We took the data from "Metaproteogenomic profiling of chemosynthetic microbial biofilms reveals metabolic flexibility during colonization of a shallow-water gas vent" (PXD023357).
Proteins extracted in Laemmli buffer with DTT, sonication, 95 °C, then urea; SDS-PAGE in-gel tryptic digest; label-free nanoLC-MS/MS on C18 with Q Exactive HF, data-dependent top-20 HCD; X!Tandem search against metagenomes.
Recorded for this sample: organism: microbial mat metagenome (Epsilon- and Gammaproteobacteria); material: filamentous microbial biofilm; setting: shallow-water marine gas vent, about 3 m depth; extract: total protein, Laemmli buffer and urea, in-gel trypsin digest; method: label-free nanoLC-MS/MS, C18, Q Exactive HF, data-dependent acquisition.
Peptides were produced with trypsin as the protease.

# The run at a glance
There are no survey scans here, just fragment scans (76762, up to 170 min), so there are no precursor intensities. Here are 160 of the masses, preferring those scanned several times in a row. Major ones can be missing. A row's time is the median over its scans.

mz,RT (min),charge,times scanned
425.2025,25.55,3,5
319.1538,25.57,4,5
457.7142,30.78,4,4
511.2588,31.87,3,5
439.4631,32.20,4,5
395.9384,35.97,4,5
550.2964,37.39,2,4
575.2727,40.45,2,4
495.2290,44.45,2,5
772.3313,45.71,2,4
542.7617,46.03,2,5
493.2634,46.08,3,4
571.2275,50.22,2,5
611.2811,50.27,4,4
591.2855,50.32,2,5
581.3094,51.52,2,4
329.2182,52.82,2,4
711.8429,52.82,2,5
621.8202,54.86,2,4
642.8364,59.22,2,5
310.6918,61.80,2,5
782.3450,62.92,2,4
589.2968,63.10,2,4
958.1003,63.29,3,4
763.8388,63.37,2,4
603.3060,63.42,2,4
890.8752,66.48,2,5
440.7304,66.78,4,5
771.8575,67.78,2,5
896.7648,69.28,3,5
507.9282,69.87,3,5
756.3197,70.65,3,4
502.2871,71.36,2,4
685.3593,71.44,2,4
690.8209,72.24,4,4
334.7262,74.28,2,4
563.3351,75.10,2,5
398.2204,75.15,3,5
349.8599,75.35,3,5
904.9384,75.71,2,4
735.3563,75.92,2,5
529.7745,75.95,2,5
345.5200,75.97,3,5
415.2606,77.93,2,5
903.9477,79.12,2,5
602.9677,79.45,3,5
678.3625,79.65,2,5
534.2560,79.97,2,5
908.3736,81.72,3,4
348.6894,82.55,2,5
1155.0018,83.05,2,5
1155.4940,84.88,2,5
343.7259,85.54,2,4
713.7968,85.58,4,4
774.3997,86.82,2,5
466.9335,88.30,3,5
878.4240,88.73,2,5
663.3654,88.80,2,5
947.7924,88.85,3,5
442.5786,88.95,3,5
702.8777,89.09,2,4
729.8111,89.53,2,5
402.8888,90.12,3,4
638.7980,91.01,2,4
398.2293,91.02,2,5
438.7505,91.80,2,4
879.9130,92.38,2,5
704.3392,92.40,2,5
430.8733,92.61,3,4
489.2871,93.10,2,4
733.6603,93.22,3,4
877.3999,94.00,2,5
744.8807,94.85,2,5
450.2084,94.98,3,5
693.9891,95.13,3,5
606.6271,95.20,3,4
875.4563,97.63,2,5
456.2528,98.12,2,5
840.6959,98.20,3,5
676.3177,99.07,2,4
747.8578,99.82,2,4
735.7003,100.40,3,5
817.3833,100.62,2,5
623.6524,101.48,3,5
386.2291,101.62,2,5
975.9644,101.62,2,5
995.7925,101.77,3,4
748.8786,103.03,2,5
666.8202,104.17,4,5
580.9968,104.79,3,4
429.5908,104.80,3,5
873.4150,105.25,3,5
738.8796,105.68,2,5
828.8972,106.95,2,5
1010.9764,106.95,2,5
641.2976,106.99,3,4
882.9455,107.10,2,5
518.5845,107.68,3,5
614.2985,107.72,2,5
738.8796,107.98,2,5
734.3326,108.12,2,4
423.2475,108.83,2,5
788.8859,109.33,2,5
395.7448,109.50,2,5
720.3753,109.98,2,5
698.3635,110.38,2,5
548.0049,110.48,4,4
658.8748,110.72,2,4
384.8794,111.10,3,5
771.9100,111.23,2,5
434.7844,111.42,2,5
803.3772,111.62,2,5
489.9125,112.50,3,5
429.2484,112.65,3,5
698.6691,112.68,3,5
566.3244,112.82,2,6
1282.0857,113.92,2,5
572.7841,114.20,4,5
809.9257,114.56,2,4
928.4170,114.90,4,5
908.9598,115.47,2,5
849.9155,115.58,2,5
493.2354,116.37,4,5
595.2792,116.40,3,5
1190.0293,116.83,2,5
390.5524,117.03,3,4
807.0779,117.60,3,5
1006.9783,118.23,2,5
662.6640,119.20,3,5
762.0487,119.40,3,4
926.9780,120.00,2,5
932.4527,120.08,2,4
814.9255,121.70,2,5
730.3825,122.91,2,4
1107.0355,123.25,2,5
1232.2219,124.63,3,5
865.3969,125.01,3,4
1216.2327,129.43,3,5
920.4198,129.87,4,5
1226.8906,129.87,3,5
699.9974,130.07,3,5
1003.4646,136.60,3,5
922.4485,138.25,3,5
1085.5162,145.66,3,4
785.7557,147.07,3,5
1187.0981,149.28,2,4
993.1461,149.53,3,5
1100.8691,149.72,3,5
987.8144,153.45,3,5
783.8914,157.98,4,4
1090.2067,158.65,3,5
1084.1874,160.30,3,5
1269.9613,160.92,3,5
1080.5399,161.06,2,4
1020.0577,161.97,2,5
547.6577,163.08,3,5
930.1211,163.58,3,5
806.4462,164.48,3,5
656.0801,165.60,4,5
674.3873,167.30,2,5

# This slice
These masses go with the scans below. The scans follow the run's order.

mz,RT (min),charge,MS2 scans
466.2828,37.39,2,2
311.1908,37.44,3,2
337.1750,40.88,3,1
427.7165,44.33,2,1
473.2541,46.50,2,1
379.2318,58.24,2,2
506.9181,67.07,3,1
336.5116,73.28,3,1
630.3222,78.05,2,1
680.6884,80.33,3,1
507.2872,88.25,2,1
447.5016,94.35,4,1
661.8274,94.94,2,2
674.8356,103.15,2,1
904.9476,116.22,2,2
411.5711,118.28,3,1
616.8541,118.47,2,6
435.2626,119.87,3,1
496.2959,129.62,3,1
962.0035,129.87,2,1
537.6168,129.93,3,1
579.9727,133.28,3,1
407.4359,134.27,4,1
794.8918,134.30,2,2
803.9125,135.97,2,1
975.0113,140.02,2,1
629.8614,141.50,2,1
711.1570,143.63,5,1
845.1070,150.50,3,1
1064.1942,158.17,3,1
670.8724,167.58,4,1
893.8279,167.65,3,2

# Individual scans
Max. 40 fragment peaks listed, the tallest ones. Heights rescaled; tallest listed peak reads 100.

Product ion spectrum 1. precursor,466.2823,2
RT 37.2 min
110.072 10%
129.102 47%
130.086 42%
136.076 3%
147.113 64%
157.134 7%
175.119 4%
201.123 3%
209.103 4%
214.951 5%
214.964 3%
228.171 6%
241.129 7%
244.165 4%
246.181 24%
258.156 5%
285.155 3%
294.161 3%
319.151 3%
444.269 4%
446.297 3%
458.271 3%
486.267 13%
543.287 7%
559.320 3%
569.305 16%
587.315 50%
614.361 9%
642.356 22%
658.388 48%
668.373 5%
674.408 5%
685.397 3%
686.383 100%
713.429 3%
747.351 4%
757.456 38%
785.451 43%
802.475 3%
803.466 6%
Peak annotations:
147.113 y1
246.181 y2
201.123 b2
458.271 b4
587.315 b5
294.161 b5++
686.383 b6
785.451 b7
129.102 y1-H2O
130.086 y1-NH3
228.171 y2-H2O
713.429 y6-H2O
569.305 b5-H2O
285.155 b5-H2O++
668.373 b6-H2O
559.320 a5
658.388 a6
757.456 a7
258.156 int RT
486.267 int VRTE
Suggested sequence: TVRTEVVK - 95%

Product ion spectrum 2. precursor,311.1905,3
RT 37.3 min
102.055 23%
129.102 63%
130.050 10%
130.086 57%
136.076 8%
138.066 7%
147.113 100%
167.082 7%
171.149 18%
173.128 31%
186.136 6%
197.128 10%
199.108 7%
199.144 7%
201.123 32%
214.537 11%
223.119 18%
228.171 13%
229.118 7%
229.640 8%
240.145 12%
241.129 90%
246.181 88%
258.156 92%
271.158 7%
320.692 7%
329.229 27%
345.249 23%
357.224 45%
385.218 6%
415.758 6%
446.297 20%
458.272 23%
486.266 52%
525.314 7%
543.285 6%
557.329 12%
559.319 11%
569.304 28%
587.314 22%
The same neutral mass as scan 1, in a different charge state and at about the same time. Recurring here: that scan's b2, b4, b5, y1 and y2.
Peak annotations:
147.113 y1
246.181 y2
345.249 y3
173.128 y3++
415.758 y7++
201.123 b2
357.224 b3
458.272 b4
229.640 b4++
587.314 b5
129.102 y1-H2O
130.086 y1-NH3
228.171 y2-H2O
557.329 y5-H2O
569.304 b5-H2O
329.229 a3
559.319 a5
171.149 int VV-CO
199.144 int VV
229.118 int EV
240.145 int RT-H2O
258.156 int RT
486.266 int VRTE
102.055 immonium E
Suggested sequence: TVRTEVVK - 99%

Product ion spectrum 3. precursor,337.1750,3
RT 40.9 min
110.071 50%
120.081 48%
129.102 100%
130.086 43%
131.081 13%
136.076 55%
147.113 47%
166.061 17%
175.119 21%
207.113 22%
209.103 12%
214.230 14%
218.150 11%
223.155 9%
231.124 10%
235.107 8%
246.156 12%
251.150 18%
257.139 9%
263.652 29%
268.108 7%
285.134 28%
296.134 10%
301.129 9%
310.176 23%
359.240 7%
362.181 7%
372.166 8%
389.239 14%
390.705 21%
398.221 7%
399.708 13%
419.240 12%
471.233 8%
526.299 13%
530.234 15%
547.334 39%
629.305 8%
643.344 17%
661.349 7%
Peak annotations:
147.113 y1
310.176 y2
643.344 y5
390.705 y6++
530.234 b5
129.102 y1-H2O
130.086 y1-NH3
131.081 a2
296.134 int SAH
372.166 int AHY
471.233 int HYAV
110.071 immonium H
136.076 immonium Y
Suggested sequence: ASAHYAVYK - 99%

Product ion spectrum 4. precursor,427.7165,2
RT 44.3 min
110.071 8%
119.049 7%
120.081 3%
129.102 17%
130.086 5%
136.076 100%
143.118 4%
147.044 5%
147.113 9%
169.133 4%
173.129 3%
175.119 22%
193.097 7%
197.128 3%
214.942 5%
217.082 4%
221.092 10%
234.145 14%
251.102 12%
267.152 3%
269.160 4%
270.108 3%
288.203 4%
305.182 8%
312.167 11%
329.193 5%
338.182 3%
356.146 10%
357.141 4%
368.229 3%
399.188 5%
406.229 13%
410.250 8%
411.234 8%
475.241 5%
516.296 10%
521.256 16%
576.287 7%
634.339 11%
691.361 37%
Peak annotations:
147.113 y1
234.145 y2
305.182 y3
406.229 y4
521.256 y5
634.339 y6
691.361 y7
221.092 b2
129.102 y1-H2O
130.086 y1-NH3
193.097 a2
217.082 int DT
136.076 immonium Y
Suggested sequence: YGIDTASK - 99%

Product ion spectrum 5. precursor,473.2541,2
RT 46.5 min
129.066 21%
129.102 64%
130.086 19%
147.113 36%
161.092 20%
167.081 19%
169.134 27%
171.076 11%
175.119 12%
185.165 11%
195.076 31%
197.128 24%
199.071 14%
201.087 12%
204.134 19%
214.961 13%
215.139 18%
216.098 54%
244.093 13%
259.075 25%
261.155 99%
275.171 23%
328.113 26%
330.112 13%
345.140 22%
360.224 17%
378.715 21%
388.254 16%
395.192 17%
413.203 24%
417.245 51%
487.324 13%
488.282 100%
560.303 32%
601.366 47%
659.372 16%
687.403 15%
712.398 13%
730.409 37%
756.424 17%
Peak annotations:
147.113 y1
204.134 y2
261.155 y3
360.224 y4
417.245 y5
488.282 y6
601.366 y7
730.409 y8
216.098 b2
345.140 b3
129.102 y1-H2O
130.086 y1-NH3
712.398 y8-H2O
199.071 b2-NH3
328.113 b3-NH3
129.066 int AG
244.093 int NE
Suggested sequence: TNELAGVGGK - 99%

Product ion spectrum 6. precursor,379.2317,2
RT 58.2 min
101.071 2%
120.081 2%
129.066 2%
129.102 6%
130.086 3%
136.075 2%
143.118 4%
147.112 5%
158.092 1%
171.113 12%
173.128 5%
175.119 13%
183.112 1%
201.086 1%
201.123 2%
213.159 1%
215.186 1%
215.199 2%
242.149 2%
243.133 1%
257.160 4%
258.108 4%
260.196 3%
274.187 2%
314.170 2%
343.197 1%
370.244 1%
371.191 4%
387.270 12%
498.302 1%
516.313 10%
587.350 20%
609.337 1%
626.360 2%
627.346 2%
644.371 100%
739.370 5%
Peak annotations:
175.119 y1
274.187 y2
387.270 y3
516.313 y4
587.350 y5
644.371 y6
171.113 b2
242.149 b3
371.191 b4
158.092 y1-NH3
257.160 y2-NH3
370.244 y3-NH3
498.302 y4-H2O
627.346 y6-NH3
143.118 a2
343.197 a4
101.071 int GA-CO
129.066 int GA
201.086 int AQ[Deamidated]
213.159 int LV
243.133 int Q[Deamidated]L
258.108 int GAQ[Deamidated]
314.170 int AQ[Deamidated]L
Suggested sequence: IGAQ[Deamidated]LVR - 75%; or LGAQ[Deamidated]LVR - 25%
Leucine and isoleucine cannot be told apart here.

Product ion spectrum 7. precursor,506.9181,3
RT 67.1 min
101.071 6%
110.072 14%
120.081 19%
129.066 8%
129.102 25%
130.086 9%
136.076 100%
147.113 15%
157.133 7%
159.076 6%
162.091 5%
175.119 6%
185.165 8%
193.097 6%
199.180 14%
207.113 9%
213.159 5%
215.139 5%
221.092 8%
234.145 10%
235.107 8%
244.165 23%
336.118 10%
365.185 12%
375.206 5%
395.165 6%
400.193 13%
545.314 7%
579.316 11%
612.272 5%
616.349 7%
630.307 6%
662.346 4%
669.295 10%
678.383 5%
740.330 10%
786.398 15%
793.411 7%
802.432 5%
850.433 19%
Peak annotations:
147.113 y1
244.165 y2
375.206 y3
545.314 y5
616.349 y6
400.193 b3
612.272 b5
669.295 b6
740.330 b7
129.102 y1-H2O
130.086 y1-NH3
129.066 int GA
207.113 int AY-CO
235.107 int AY
101.071 immonium Q
136.076 immonium Y
Suggested sequence: RQDPN[Deamidated]GAYAAVMPK - 98%

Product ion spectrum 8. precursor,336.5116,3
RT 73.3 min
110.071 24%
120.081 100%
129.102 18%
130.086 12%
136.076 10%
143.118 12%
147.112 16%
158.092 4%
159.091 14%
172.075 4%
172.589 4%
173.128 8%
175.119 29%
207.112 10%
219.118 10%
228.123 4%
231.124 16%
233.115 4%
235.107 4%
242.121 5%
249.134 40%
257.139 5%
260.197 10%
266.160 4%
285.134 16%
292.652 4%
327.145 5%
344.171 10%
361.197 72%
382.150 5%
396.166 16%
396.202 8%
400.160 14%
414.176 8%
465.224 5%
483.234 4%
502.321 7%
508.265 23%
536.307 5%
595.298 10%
Peak annotations:
175.119 y1
361.197 y2
508.265 y3
595.298 y4
266.160 b2
158.092 y1-NH3
344.171 y2-NH3
172.589 y2-NH3++
249.134 b2-NH3
396.202 b3-NH3
483.234 b4-NH3
242.121 b4-NH3++
207.112 int FS-CO
235.107 int FS
257.139 int HF-CO
285.134 int HF
110.071 immonium H
120.081 immonium F
159.091 immonium W
Suggested sequence: KHFSFWR - 99%

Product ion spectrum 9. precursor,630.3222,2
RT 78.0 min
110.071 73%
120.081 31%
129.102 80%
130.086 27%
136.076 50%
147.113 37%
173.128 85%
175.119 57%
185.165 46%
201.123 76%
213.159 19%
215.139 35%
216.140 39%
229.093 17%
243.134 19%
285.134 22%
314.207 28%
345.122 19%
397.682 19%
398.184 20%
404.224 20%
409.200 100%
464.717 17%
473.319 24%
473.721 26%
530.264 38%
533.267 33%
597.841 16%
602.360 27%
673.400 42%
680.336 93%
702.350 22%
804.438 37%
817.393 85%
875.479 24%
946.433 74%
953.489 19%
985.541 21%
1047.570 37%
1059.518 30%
Peak annotations: no ion series assigned
Suggested sequence: unknown
Some peaks fit a peptide that may have been co-isolated: EKHFITGAQAMAEAVKR [z=3] - y1 175.119, y4 473.319, y5 602.360, y6 673.400, y7 804.438, y8 875.479

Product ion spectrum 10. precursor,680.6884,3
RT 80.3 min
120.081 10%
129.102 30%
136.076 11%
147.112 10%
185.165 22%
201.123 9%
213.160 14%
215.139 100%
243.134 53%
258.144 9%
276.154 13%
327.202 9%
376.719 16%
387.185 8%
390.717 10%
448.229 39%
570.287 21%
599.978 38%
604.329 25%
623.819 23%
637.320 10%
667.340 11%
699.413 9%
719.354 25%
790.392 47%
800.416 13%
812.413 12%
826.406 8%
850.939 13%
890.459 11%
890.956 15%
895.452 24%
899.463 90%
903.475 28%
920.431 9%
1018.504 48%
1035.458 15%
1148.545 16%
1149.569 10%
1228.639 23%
Peak annotations:
147.112 y1
276.154 y2
604.329 y5
719.354 y6
790.392 y7
903.475 y8
1018.504 y9
1228.639 y11
800.416 y14++
850.939 y15++
899.463 y16++
599.978 y16+++
243.134 b2
812.413 b7
129.102 y1-H2O
258.144 y2-H2O
387.185 y3-H2O
890.459 y16-H2O++
890.956 y16-NH3++
215.139 a2
327.202 int PTK
570.287 int PTKEN
667.340 int PTKENP
Suggested sequence: LEPTKENPLDIADAKEEK - 99%

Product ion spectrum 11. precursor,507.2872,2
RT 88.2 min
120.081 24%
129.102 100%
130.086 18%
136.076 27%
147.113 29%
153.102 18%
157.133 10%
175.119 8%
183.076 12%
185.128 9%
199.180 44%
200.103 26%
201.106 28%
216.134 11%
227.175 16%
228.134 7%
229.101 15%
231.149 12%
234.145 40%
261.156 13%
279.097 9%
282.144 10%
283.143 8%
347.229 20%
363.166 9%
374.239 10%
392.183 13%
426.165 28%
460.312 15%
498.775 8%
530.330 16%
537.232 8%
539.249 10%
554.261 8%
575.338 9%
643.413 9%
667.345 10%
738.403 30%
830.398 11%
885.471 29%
Peak annotations:
147.113 y1
234.145 y2
347.229 y3
460.312 y4
575.338 y5
738.403 y6
885.471 y7
554.261 b4
667.345 b5
129.102 y1-H2O
130.086 y1-NH3
216.134 y2-H2O
537.232 b4-NH3
498.775 precursor-NH3++
392.183 int YDI
426.165 int FYD
539.249 int FYDI
120.081 immonium F
136.076 immonium Y
Suggested sequence: KFYDILSK - 99%

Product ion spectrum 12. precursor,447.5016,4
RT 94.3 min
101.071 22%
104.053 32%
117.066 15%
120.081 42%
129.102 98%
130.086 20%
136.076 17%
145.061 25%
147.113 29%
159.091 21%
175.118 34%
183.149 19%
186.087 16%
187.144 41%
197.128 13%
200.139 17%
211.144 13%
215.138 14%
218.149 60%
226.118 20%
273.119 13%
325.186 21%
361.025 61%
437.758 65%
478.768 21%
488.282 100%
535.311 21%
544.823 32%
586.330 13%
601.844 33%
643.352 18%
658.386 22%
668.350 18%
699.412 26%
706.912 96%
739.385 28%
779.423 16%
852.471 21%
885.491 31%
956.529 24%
Peak annotations:
175.118 y1
437.758 y7++
488.282 y8++
544.823 y9++
601.844 y10++
658.386 y11++
706.912 y12++
643.352 y5-NH3
325.186 int PLN
104.053 immonium M
Suggested sequence: MDKPLNITTIETVRR - 99%

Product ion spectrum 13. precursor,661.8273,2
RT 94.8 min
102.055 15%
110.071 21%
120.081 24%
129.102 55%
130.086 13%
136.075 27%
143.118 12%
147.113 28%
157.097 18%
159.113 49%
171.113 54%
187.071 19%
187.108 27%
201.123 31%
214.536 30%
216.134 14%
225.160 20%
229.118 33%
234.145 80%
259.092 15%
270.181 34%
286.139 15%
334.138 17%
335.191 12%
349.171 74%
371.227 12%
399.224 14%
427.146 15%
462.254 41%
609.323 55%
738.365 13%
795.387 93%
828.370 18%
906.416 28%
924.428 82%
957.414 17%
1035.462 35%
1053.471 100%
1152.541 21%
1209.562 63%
Peak annotations:
147.113 y1
234.145 y2
349.171 y3
462.254 y4
609.323 y5
738.365 y6
795.387 y7
924.428 y8
1053.471 y9
1152.541 y10
1209.562 y11
171.113 b2
270.181 b3
399.224 b4
129.102 y1-H2O
130.086 y1-NH3
216.134 y2-H2O
906.416 y8-H2O
1035.462 y9-H2O
143.118 a2
371.227 a4
157.097 int GV
187.071 int EG
201.123 int VE-CO
229.118 int VE
259.092 int EE
286.139 int GVE
334.138 int GEF
102.055 immonium E
120.081 immonium F
Suggested sequence: LGVEEGEFIDSK - 99%

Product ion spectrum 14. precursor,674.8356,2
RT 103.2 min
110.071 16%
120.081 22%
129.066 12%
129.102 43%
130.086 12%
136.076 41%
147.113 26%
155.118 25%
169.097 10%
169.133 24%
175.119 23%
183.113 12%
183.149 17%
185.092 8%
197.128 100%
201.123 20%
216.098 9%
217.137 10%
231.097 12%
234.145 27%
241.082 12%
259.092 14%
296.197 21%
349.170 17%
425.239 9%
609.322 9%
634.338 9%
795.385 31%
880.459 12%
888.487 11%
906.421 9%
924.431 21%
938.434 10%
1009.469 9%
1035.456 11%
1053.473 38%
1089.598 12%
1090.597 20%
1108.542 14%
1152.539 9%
Against scan 13, the neutral mass is about 26.02 Da heavier. Shared peaks include that scan's y1, y2, y3, y5, y7, y8, y9 and y10. Shifted by that mass: that scan's b2 to 197.128, b3 to 296.197, b4 to 425.239.
Peak annotations:
147.113 y1
234.145 y2
349.170 y3
609.322 y5
795.385 y7
924.431 y8
1053.473 y9
1152.539 y10
197.128 b2
296.197 b3
425.239 b4
129.102 y1-H2O
130.086 y1-NH3
906.421 y8-H2O
1035.456 y9-H2O
169.133 a2
231.097 int EE-CO
241.082 int EE-H2O
259.092 int EE
120.081 immonium F
Suggested sequence: [Delta:H(2)C(2)]-LGVEEGEFIDSK - 85%; or something else - 15%

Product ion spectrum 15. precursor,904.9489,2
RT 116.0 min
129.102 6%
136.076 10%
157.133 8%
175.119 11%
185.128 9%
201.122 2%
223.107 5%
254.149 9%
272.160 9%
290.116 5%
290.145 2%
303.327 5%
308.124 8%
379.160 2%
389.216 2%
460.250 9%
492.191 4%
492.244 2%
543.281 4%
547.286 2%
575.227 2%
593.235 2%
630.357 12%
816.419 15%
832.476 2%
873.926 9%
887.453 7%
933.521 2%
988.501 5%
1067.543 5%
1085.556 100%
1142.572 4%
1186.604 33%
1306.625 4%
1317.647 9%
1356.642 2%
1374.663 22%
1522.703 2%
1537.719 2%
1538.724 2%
Peak annotations:
175.119 y1
290.145 y2
460.250 y4
630.357 y6
816.419 y8
887.453 y9
988.501 y10
1085.556 y11
543.281 y11++
1186.604 y12
1317.647 y13
1374.663 y14
1537.719 y15
185.128 b2
272.160 b3
492.244 b5
1067.543 y11-H2O
254.149 b3-H2O
157.133 a2
201.122 int LS
290.116 int GMT
308.124 int SYG
136.076 immonium Y
1538.724 y15 M+1
Suggested sequence: ALSYGMTPTAGEGIGIDR - 99%

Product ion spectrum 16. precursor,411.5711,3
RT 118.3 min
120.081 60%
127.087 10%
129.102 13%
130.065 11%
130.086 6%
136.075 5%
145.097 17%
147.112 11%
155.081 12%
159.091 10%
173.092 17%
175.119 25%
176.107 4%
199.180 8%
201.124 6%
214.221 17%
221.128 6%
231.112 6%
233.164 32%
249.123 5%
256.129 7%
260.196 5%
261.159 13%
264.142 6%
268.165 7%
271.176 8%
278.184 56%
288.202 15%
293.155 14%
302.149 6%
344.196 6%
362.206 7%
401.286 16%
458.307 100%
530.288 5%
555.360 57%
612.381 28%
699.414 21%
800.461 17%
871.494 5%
Peak annotations:
175.119 y1
288.202 y2
401.286 y3
458.307 y4
555.360 y5
278.184 y5++
612.381 y6
699.414 y7
800.461 y8
871.494 y9
261.159 b2
362.206 b3
271.176 y2-NH3
344.196 b3-H2O
233.164 a2
127.087 int GP-CO
145.097 int TA-CO
155.081 int GP
173.092 int TA
221.128 int FT-CO
231.112 int FT-H2O
249.123 int FT
268.165 int PGL
120.081 immonium F
Suggested sequence: LFTATSGPGLLR - 99%

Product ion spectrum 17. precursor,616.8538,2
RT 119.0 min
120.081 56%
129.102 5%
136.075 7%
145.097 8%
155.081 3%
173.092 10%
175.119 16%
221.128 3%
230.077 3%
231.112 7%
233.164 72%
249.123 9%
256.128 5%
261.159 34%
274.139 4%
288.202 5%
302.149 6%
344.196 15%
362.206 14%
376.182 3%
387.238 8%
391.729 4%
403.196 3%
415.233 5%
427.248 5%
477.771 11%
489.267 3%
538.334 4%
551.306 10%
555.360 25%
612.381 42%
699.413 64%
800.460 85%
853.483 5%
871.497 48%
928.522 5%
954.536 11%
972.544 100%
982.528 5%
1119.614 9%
Same neutral mass as scan 16, at another charge. Recurring here: that scan's b3, y1, y2, y5, y6, y7, y8 and y9.
Peak annotations:
175.119 y1
288.202 y2
555.360 y5
612.381 y6
699.413 y7
800.460 y8
871.497 y9
972.544 y10
1119.614 y11
261.159 b2
362.206 b3
538.334 y5-NH3
391.729 y8-H2O++
853.483 y9-H2O
427.248 y9-H2O++
954.536 y10-H2O
477.771 y10-H2O++
551.306 y11-H2O++
344.196 b3-H2O
415.233 b4-H2O
233.164 a2
145.097 int TA-CO
155.081 int GP
173.092 int TA
221.128 int FT-CO
231.112 int FT-H2O
249.123 int FT
256.128 int TAT-H2O
274.139 int TAT
120.081 immonium F
Suggested sequence: LFTATSGPGLLR - 99%

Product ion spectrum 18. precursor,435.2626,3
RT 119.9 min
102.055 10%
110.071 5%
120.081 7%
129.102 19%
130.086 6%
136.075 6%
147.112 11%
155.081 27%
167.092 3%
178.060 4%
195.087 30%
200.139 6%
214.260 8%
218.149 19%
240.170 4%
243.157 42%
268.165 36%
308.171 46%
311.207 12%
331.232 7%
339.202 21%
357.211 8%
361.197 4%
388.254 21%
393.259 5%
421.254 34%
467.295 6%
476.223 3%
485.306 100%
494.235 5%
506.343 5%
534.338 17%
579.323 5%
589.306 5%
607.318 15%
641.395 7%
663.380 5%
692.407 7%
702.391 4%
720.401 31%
Peak annotations:
147.112 y1
218.149 y2
331.232 y3
388.254 y4
485.306 y5
243.157 y5++
641.395 y7
195.087 b2
308.171 b3
421.254 b4
534.338 b5
663.380 b6
720.401 b7
129.102 y1-H2O
130.086 y1-NH3
200.139 y2-H2O
702.391 b7-H2O
167.092 a2
393.259 a4
506.343 a5
692.407 a7
155.081 int PG
268.165 int PGL
339.202 int PGLA
102.055 immonium E
110.071 immonium H
Suggested sequence: GHILLEGVPGLAK - 80%; or GHILIEGVPGLAK - 20%
Leucine and isoleucine cannot be told apart here.

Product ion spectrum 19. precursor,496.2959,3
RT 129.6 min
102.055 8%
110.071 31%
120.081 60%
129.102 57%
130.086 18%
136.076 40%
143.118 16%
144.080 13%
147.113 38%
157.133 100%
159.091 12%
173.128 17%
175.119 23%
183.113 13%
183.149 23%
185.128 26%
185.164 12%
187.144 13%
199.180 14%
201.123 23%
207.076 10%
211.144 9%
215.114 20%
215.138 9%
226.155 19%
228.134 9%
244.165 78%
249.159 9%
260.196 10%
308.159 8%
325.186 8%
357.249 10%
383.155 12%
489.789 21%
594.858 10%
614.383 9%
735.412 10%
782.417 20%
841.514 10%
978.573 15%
Peak annotations:
147.113 y1
244.165 y2
357.249 y3
614.383 y6
841.514 y8
978.573 y9
489.789 y9++
594.858 y11++
185.128 b2
129.102 y1-H2O
130.086 y1-NH3
226.155 y2-H2O
157.133 a2
183.149 int PI-CO
211.144 int PI
228.134 int IN
325.186 int INP
110.071 immonium H
Suggested sequence: AINPIHNIASVLPK - 99%

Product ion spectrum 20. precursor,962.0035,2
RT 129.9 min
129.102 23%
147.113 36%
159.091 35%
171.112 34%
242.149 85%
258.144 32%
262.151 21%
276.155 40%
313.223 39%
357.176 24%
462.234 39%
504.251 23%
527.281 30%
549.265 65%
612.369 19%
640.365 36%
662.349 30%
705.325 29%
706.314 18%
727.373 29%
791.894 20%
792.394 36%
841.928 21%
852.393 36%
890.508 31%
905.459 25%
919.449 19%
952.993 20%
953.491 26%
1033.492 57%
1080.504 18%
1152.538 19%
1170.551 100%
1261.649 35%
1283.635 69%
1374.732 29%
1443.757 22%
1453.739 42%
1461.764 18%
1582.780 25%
Peak annotations:
147.113 y1
276.155 y2
462.234 y3
549.265 y4
662.349 y5
919.449 y7
1033.492 y8
1170.551 y9
1283.635 y10
1453.739 y12
727.373 y12++
1582.780 y13
791.894 y13++
905.459 y16++
171.112 b2
242.149 b3
527.281 b6
640.365 b7
890.508 b9
1261.649 b12
1374.732 b13
1461.764 b14
129.102 y1-H2O
258.144 y2-H2O
1152.538 y9-H2O
1443.757 b14-H2O
612.369 a7
952.993 precursor-H2O++
953.491 precursor-NH3++
357.176 int GAVE
159.091 immonium W
792.394 y13++ M+1
Suggested sequence: IGAVEGLLHNQELSWEK - 99%

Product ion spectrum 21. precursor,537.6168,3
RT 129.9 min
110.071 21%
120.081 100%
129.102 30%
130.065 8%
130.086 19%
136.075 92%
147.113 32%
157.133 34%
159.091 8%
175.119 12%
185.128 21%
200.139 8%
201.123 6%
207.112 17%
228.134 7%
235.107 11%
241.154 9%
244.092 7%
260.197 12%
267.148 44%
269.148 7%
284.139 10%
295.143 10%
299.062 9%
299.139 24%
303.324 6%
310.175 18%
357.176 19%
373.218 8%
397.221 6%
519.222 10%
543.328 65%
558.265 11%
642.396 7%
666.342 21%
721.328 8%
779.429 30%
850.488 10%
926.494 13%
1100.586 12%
Peak annotations:
147.113 y1
260.197 y2
543.328 y4
642.396 y5
850.488 y7
1100.586 y9
185.128 b2
129.102 y1-H2O
130.086 y1-NH3
157.133 a2
207.112 int AY-CO
235.107 int AY
284.139 int PW
397.221 int PWI
110.071 immonium H
136.075 immonium Y
159.091 immonium W
Suggested sequence: IAYYSYAHVPWIK - 99%

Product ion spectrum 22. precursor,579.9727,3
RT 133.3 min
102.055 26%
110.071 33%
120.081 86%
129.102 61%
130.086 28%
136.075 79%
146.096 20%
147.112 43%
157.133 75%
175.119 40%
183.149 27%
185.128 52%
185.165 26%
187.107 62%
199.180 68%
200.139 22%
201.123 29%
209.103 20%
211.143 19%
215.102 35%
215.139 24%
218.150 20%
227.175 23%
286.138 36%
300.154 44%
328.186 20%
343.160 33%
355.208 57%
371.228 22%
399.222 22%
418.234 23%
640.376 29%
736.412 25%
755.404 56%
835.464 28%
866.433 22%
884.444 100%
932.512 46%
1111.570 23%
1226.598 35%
Peak annotations: no ion series assigned
Suggested sequence: no peptide assigned

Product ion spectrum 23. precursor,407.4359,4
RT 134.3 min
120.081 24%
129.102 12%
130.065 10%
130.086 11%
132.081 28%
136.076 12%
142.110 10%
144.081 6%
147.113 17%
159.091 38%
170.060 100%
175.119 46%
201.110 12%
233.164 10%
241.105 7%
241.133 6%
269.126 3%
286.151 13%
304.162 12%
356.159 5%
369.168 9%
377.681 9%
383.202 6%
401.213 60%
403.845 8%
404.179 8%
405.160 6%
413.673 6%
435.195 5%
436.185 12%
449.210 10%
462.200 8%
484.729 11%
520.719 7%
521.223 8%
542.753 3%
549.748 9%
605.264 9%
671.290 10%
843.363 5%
Peak annotations:
175.119 y1
304.162 y2
401.213 y3
201.110 y3++
549.748 y9++
671.290 y11++
286.151 y2-H2O
383.202 y3-H2O
605.264 y10-NH3++
120.081 immonium F
159.091 immonium W
Suggested sequence: WVDQFNIGLDPER and a calcium ion in place of two protons (+37.947 Da), position not fixed by the fragments - 40%; or something else - 60%

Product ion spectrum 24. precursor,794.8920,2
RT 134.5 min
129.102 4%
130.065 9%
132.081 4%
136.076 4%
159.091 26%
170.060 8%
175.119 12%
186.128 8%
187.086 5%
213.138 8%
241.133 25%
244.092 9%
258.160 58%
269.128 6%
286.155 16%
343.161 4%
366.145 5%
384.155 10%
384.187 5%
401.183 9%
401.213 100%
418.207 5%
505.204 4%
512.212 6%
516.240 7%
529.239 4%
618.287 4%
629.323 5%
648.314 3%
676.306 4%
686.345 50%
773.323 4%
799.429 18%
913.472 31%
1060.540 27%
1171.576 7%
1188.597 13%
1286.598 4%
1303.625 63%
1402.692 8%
Peak annotations:
175.119 y1
401.213 y3
516.240 y4
629.323 y5
686.345 y6
799.429 y7
913.472 y8
1060.540 y9
1188.597 y10
1303.625 y11
1402.692 y12
286.155 b2
401.183 b3
529.239 b4
676.306 b5
384.187 y3-NH3
1171.576 y10-NH3
1286.598 y11-NH3
512.212 b4-NH3
773.323 b6-NH3
258.160 a2
648.314 a5
244.092 int DQ
343.161 int VDQ
505.204 int DQFN
159.091 immonium W
Suggested sequence: WVDQFNIGLDPER - 99%

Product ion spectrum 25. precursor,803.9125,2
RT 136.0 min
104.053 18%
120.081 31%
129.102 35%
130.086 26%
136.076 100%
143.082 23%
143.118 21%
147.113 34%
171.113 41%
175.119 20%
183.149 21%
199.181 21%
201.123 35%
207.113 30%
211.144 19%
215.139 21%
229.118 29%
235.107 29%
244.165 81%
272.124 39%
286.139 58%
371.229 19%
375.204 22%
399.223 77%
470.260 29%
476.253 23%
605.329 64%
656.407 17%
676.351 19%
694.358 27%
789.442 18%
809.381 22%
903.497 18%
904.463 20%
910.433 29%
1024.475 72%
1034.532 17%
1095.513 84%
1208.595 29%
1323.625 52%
Peak annotations: no ion series assigned
Suggested sequence: unassigned

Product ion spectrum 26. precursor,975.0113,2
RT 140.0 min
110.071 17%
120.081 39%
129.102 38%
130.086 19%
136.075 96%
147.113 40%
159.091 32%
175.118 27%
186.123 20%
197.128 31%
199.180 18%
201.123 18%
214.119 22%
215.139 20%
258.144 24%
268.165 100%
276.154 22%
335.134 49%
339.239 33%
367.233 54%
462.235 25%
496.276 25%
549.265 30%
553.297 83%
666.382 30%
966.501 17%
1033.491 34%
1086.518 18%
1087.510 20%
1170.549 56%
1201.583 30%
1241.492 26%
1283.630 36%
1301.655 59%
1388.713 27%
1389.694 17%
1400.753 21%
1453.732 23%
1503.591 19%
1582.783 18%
Compared with scan 20, this peptide measures about 26.02 Da heavier. The peaks in common include that scan's y2, y3, y4, y8, y9, y10, y12 and y13. Moved by the same mass: scan 20's b2 to 197.128, b3 to 268.165, b6 to 553.297, b7 to 666.382, b13 to 1400.753.
Peak annotations:
147.113 y1
276.154 y2
462.235 y3
549.265 y4
1033.491 y8
1170.549 y9
1283.630 y10
1453.732 y12
1582.783 y13
197.128 b2
268.165 b3
367.233 b4
496.276 b5
553.297 b6
666.382 b7
1400.753 b13
129.102 y1-H2O
130.086 y1-NH3
258.144 y2-H2O
339.239 a4
966.501 precursor-NH3++
201.123 int LS
110.071 immonium H
159.091 immonium W
Suggested sequence: [Delta:H(2)C(2)]-IGAVEGLLHNQELSWEK - 90%

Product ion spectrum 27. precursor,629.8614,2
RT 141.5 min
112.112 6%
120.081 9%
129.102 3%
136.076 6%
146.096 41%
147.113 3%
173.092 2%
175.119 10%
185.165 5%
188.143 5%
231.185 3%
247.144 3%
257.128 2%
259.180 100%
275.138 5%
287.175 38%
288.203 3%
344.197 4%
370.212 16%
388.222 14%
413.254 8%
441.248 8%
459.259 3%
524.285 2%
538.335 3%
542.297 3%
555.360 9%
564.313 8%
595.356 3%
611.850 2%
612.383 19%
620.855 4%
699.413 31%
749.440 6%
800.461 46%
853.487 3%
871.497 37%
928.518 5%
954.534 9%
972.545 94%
Relative to scan 17, this peptide measures about 26.02 Da heavier. Recurring here: scan 17's y1, y2, y5, y6, y7, y8, y9 and y10. Moved by the same mass: that scan's b2 to 287.175, b3 to 388.222.
Peak annotations:
175.119 y1
288.203 y2
555.360 y5
612.383 y6
699.413 y7
800.461 y8
871.497 y9
972.545 y10
287.175 b2
388.222 b3
459.259 b4
538.335 y5-NH3
595.356 y6-NH3
853.487 y9-H2O
954.534 y10-H2O
370.212 b3-H2O
441.248 b4-H2O
542.297 b5-H2O
112.112 a1
259.180 a2
620.855 precursor-H2O++
173.092 int TA
120.081 immonium F
Suggested sequence: [Delta:H(2)C(2)]-LFTATSGPGLLR - 75%; or something else - 25%

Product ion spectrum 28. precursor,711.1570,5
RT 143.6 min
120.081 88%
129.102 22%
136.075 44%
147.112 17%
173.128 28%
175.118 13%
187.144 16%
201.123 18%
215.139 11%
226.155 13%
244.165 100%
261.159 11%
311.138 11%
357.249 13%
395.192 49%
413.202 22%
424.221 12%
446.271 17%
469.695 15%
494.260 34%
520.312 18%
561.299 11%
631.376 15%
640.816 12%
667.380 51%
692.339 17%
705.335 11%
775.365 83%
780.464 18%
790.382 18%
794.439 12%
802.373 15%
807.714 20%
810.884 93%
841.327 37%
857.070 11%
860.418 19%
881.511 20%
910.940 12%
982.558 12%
Peak annotations:
147.112 y1
244.165 y2
357.249 y3
520.312 y4
667.380 y5
780.464 y6
881.511 y7
982.558 y8
215.139 b2
807.714 b22+++
129.102 y1-H2O
226.155 y2-H2O
187.144 a2
173.128 int IS-CO
201.123 int IS
261.159 int LF
311.138 int FY
424.221 int LFY
120.081 immonium F
136.075 immonium Y
Suggested sequence: TISHGDDEPLTYLHNKVEGANEFTTLFYIPK as its M+2 isotope - 80%; or something else - 20%

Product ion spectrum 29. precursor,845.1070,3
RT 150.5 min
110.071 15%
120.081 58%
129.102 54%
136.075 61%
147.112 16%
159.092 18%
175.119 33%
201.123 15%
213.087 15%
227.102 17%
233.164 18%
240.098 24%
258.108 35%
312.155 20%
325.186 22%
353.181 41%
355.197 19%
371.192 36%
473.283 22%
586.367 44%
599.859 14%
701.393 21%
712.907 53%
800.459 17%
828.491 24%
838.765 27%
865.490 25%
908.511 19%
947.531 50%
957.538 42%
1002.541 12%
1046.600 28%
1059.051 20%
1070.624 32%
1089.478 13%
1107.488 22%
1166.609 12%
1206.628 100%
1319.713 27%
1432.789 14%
Peak annotations:
175.119 y1
473.283 y4
586.367 y5
828.491 y7
957.538 y8
1070.624 y9
599.859 y10++
712.907 y12++
1107.488 b10
1089.478 b10-H2O
838.765 precursor-NH3+++
355.197 int PEK
120.081 immonium F
Suggested sequence: EASKDSFNLDPEKLEEILGQIR as its M+2 isotope - 90%

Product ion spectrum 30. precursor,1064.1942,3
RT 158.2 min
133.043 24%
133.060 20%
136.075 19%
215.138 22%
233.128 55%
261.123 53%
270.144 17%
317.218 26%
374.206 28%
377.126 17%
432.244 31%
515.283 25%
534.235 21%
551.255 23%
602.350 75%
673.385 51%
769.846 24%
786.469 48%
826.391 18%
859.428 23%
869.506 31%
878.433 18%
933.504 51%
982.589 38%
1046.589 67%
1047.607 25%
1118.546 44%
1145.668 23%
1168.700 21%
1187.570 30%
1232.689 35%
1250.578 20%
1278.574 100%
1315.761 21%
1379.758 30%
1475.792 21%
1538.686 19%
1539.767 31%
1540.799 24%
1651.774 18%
Peak annotations:
317.218 y3
432.244 y4
602.350 y6
673.385 y7
786.469 y8
933.504 y9
1046.589 y10
1232.689 y12
1379.758 y13
859.428 b7
1118.546 b10
1278.574 b11
1538.686 b13
769.846 b13++
1651.774 b14
826.391 b14++
869.506 y9-CH4SO
982.589 y10-CH4SO
515.283 y10-NH3++
1315.761 y13-CH4SO
1475.792 y14-CH4SO
1250.578 b21-H2O++
215.138 a2
233.128 int PY-CO
261.123 int PY
374.206 int PYL
534.235 int C[Carbamidomethyl]PYL
133.043 immonium C(cam)
136.075 immonium Y
Suggested sequence: IETRFPDSTAC[Carbamidomethyl]PYLC[Carbamidomethyl]FSVLM[Oxidation]LAGLDGIK - 99%

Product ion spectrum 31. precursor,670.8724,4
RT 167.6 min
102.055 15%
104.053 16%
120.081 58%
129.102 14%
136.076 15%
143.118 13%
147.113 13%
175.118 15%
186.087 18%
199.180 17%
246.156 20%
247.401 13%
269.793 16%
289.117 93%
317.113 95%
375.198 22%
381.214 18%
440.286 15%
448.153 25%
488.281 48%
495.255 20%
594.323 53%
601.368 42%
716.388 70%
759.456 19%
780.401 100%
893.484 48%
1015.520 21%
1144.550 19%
Peak annotations:
175.118 y1
246.156 y2
375.198 y3
488.281 y4
601.368 y5
716.388 y6
1015.520 y9
1144.550 y10
143.118 a2
102.055 immonium E
Suggested sequence: IGILGVGTVGASVANILENNADIIEAR as its M+1 isotope - 90%

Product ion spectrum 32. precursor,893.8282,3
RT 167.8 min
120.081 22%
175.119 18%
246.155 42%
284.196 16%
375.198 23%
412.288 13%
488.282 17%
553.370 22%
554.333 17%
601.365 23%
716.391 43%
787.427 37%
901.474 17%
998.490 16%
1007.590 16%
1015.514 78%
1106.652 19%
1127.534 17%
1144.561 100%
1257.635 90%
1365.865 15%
Peak annotations:
175.119 y1
246.155 y2
375.198 y3
488.282 y4
601.365 y5
716.391 y6
787.427 y7
901.474 y8
1015.514 y9
1144.561 y10
1257.635 y11
284.196 b3
553.370 b6
998.490 y9-NH3
1127.534 y10-NH3
1007.590 b12-H2O
1106.652 b13-H2O
Suggested sequence: IGILGVGTVGASVANILENNADIIEAR - 99%

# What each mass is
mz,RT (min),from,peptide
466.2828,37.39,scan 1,TVRTEVVK
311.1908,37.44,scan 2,TVRTEVVK
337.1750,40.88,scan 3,ASAHYAVYK
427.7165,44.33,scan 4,YGIDTASK
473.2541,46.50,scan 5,TNELAGVGGK
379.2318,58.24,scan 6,IGAQ[Deamidated]LVR (I or L uncertain)
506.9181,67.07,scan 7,RQDPN[Deamidated]GAYAAVMPK
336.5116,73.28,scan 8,KHFSFWR
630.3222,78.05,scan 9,unassigned
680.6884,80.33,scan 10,LEPTKENPLDIADAKEEK
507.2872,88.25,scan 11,KFYDILSK
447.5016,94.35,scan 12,MDKPLNITTIETVRR
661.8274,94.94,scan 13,LGVEEGEFIDSK
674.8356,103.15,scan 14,[Delta:H(2)C(2)]-LGVEEGEFIDSK
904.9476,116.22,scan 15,ALSYGMTPTAGEGIGIDR
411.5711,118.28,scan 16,LFTATSGPGLLR
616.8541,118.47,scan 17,LFTATSGPGLLR
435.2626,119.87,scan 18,GHILLEGVPGLAK (I or L uncertain)
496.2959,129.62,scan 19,AINPIHNIASVLPK
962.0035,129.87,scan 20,IGAVEGLLHNQELSWEK
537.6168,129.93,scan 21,IAYYSYAHVPWIK
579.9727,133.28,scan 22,unassigned
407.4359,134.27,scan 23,"WVDQFNIGLDPER, carrying a calcium ion in place of two protons (+37.947 Da) at an undetermined site (only a guess)"
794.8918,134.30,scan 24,WVDQFNIGLDPER
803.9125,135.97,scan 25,unassigned
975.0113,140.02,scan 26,[Delta:H(2)C(2)]-IGAVEGLLHNQELSWEK
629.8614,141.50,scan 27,[Delta:H(2)C(2)]-LFTATSGPGLLR (uncertain)
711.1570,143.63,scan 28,TISHGDDEPLTYLHNKVEGANEFTTLFYIPK as its M+2 isotope (uncertain)
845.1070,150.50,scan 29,EASKDSFNLDPEKLEEILGQIR as its M+2 isotope
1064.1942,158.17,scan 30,IETRFPDSTAC[Carbamidomethyl]PYLC[Carbamidomethyl]FSVLM[Oxidation]LAGLDGIK
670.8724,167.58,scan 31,IGILGVGTVGASVANILENNADIIEAR as its M+1 isotope
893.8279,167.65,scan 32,IGILGVGTVGASVANILENNADIIEAR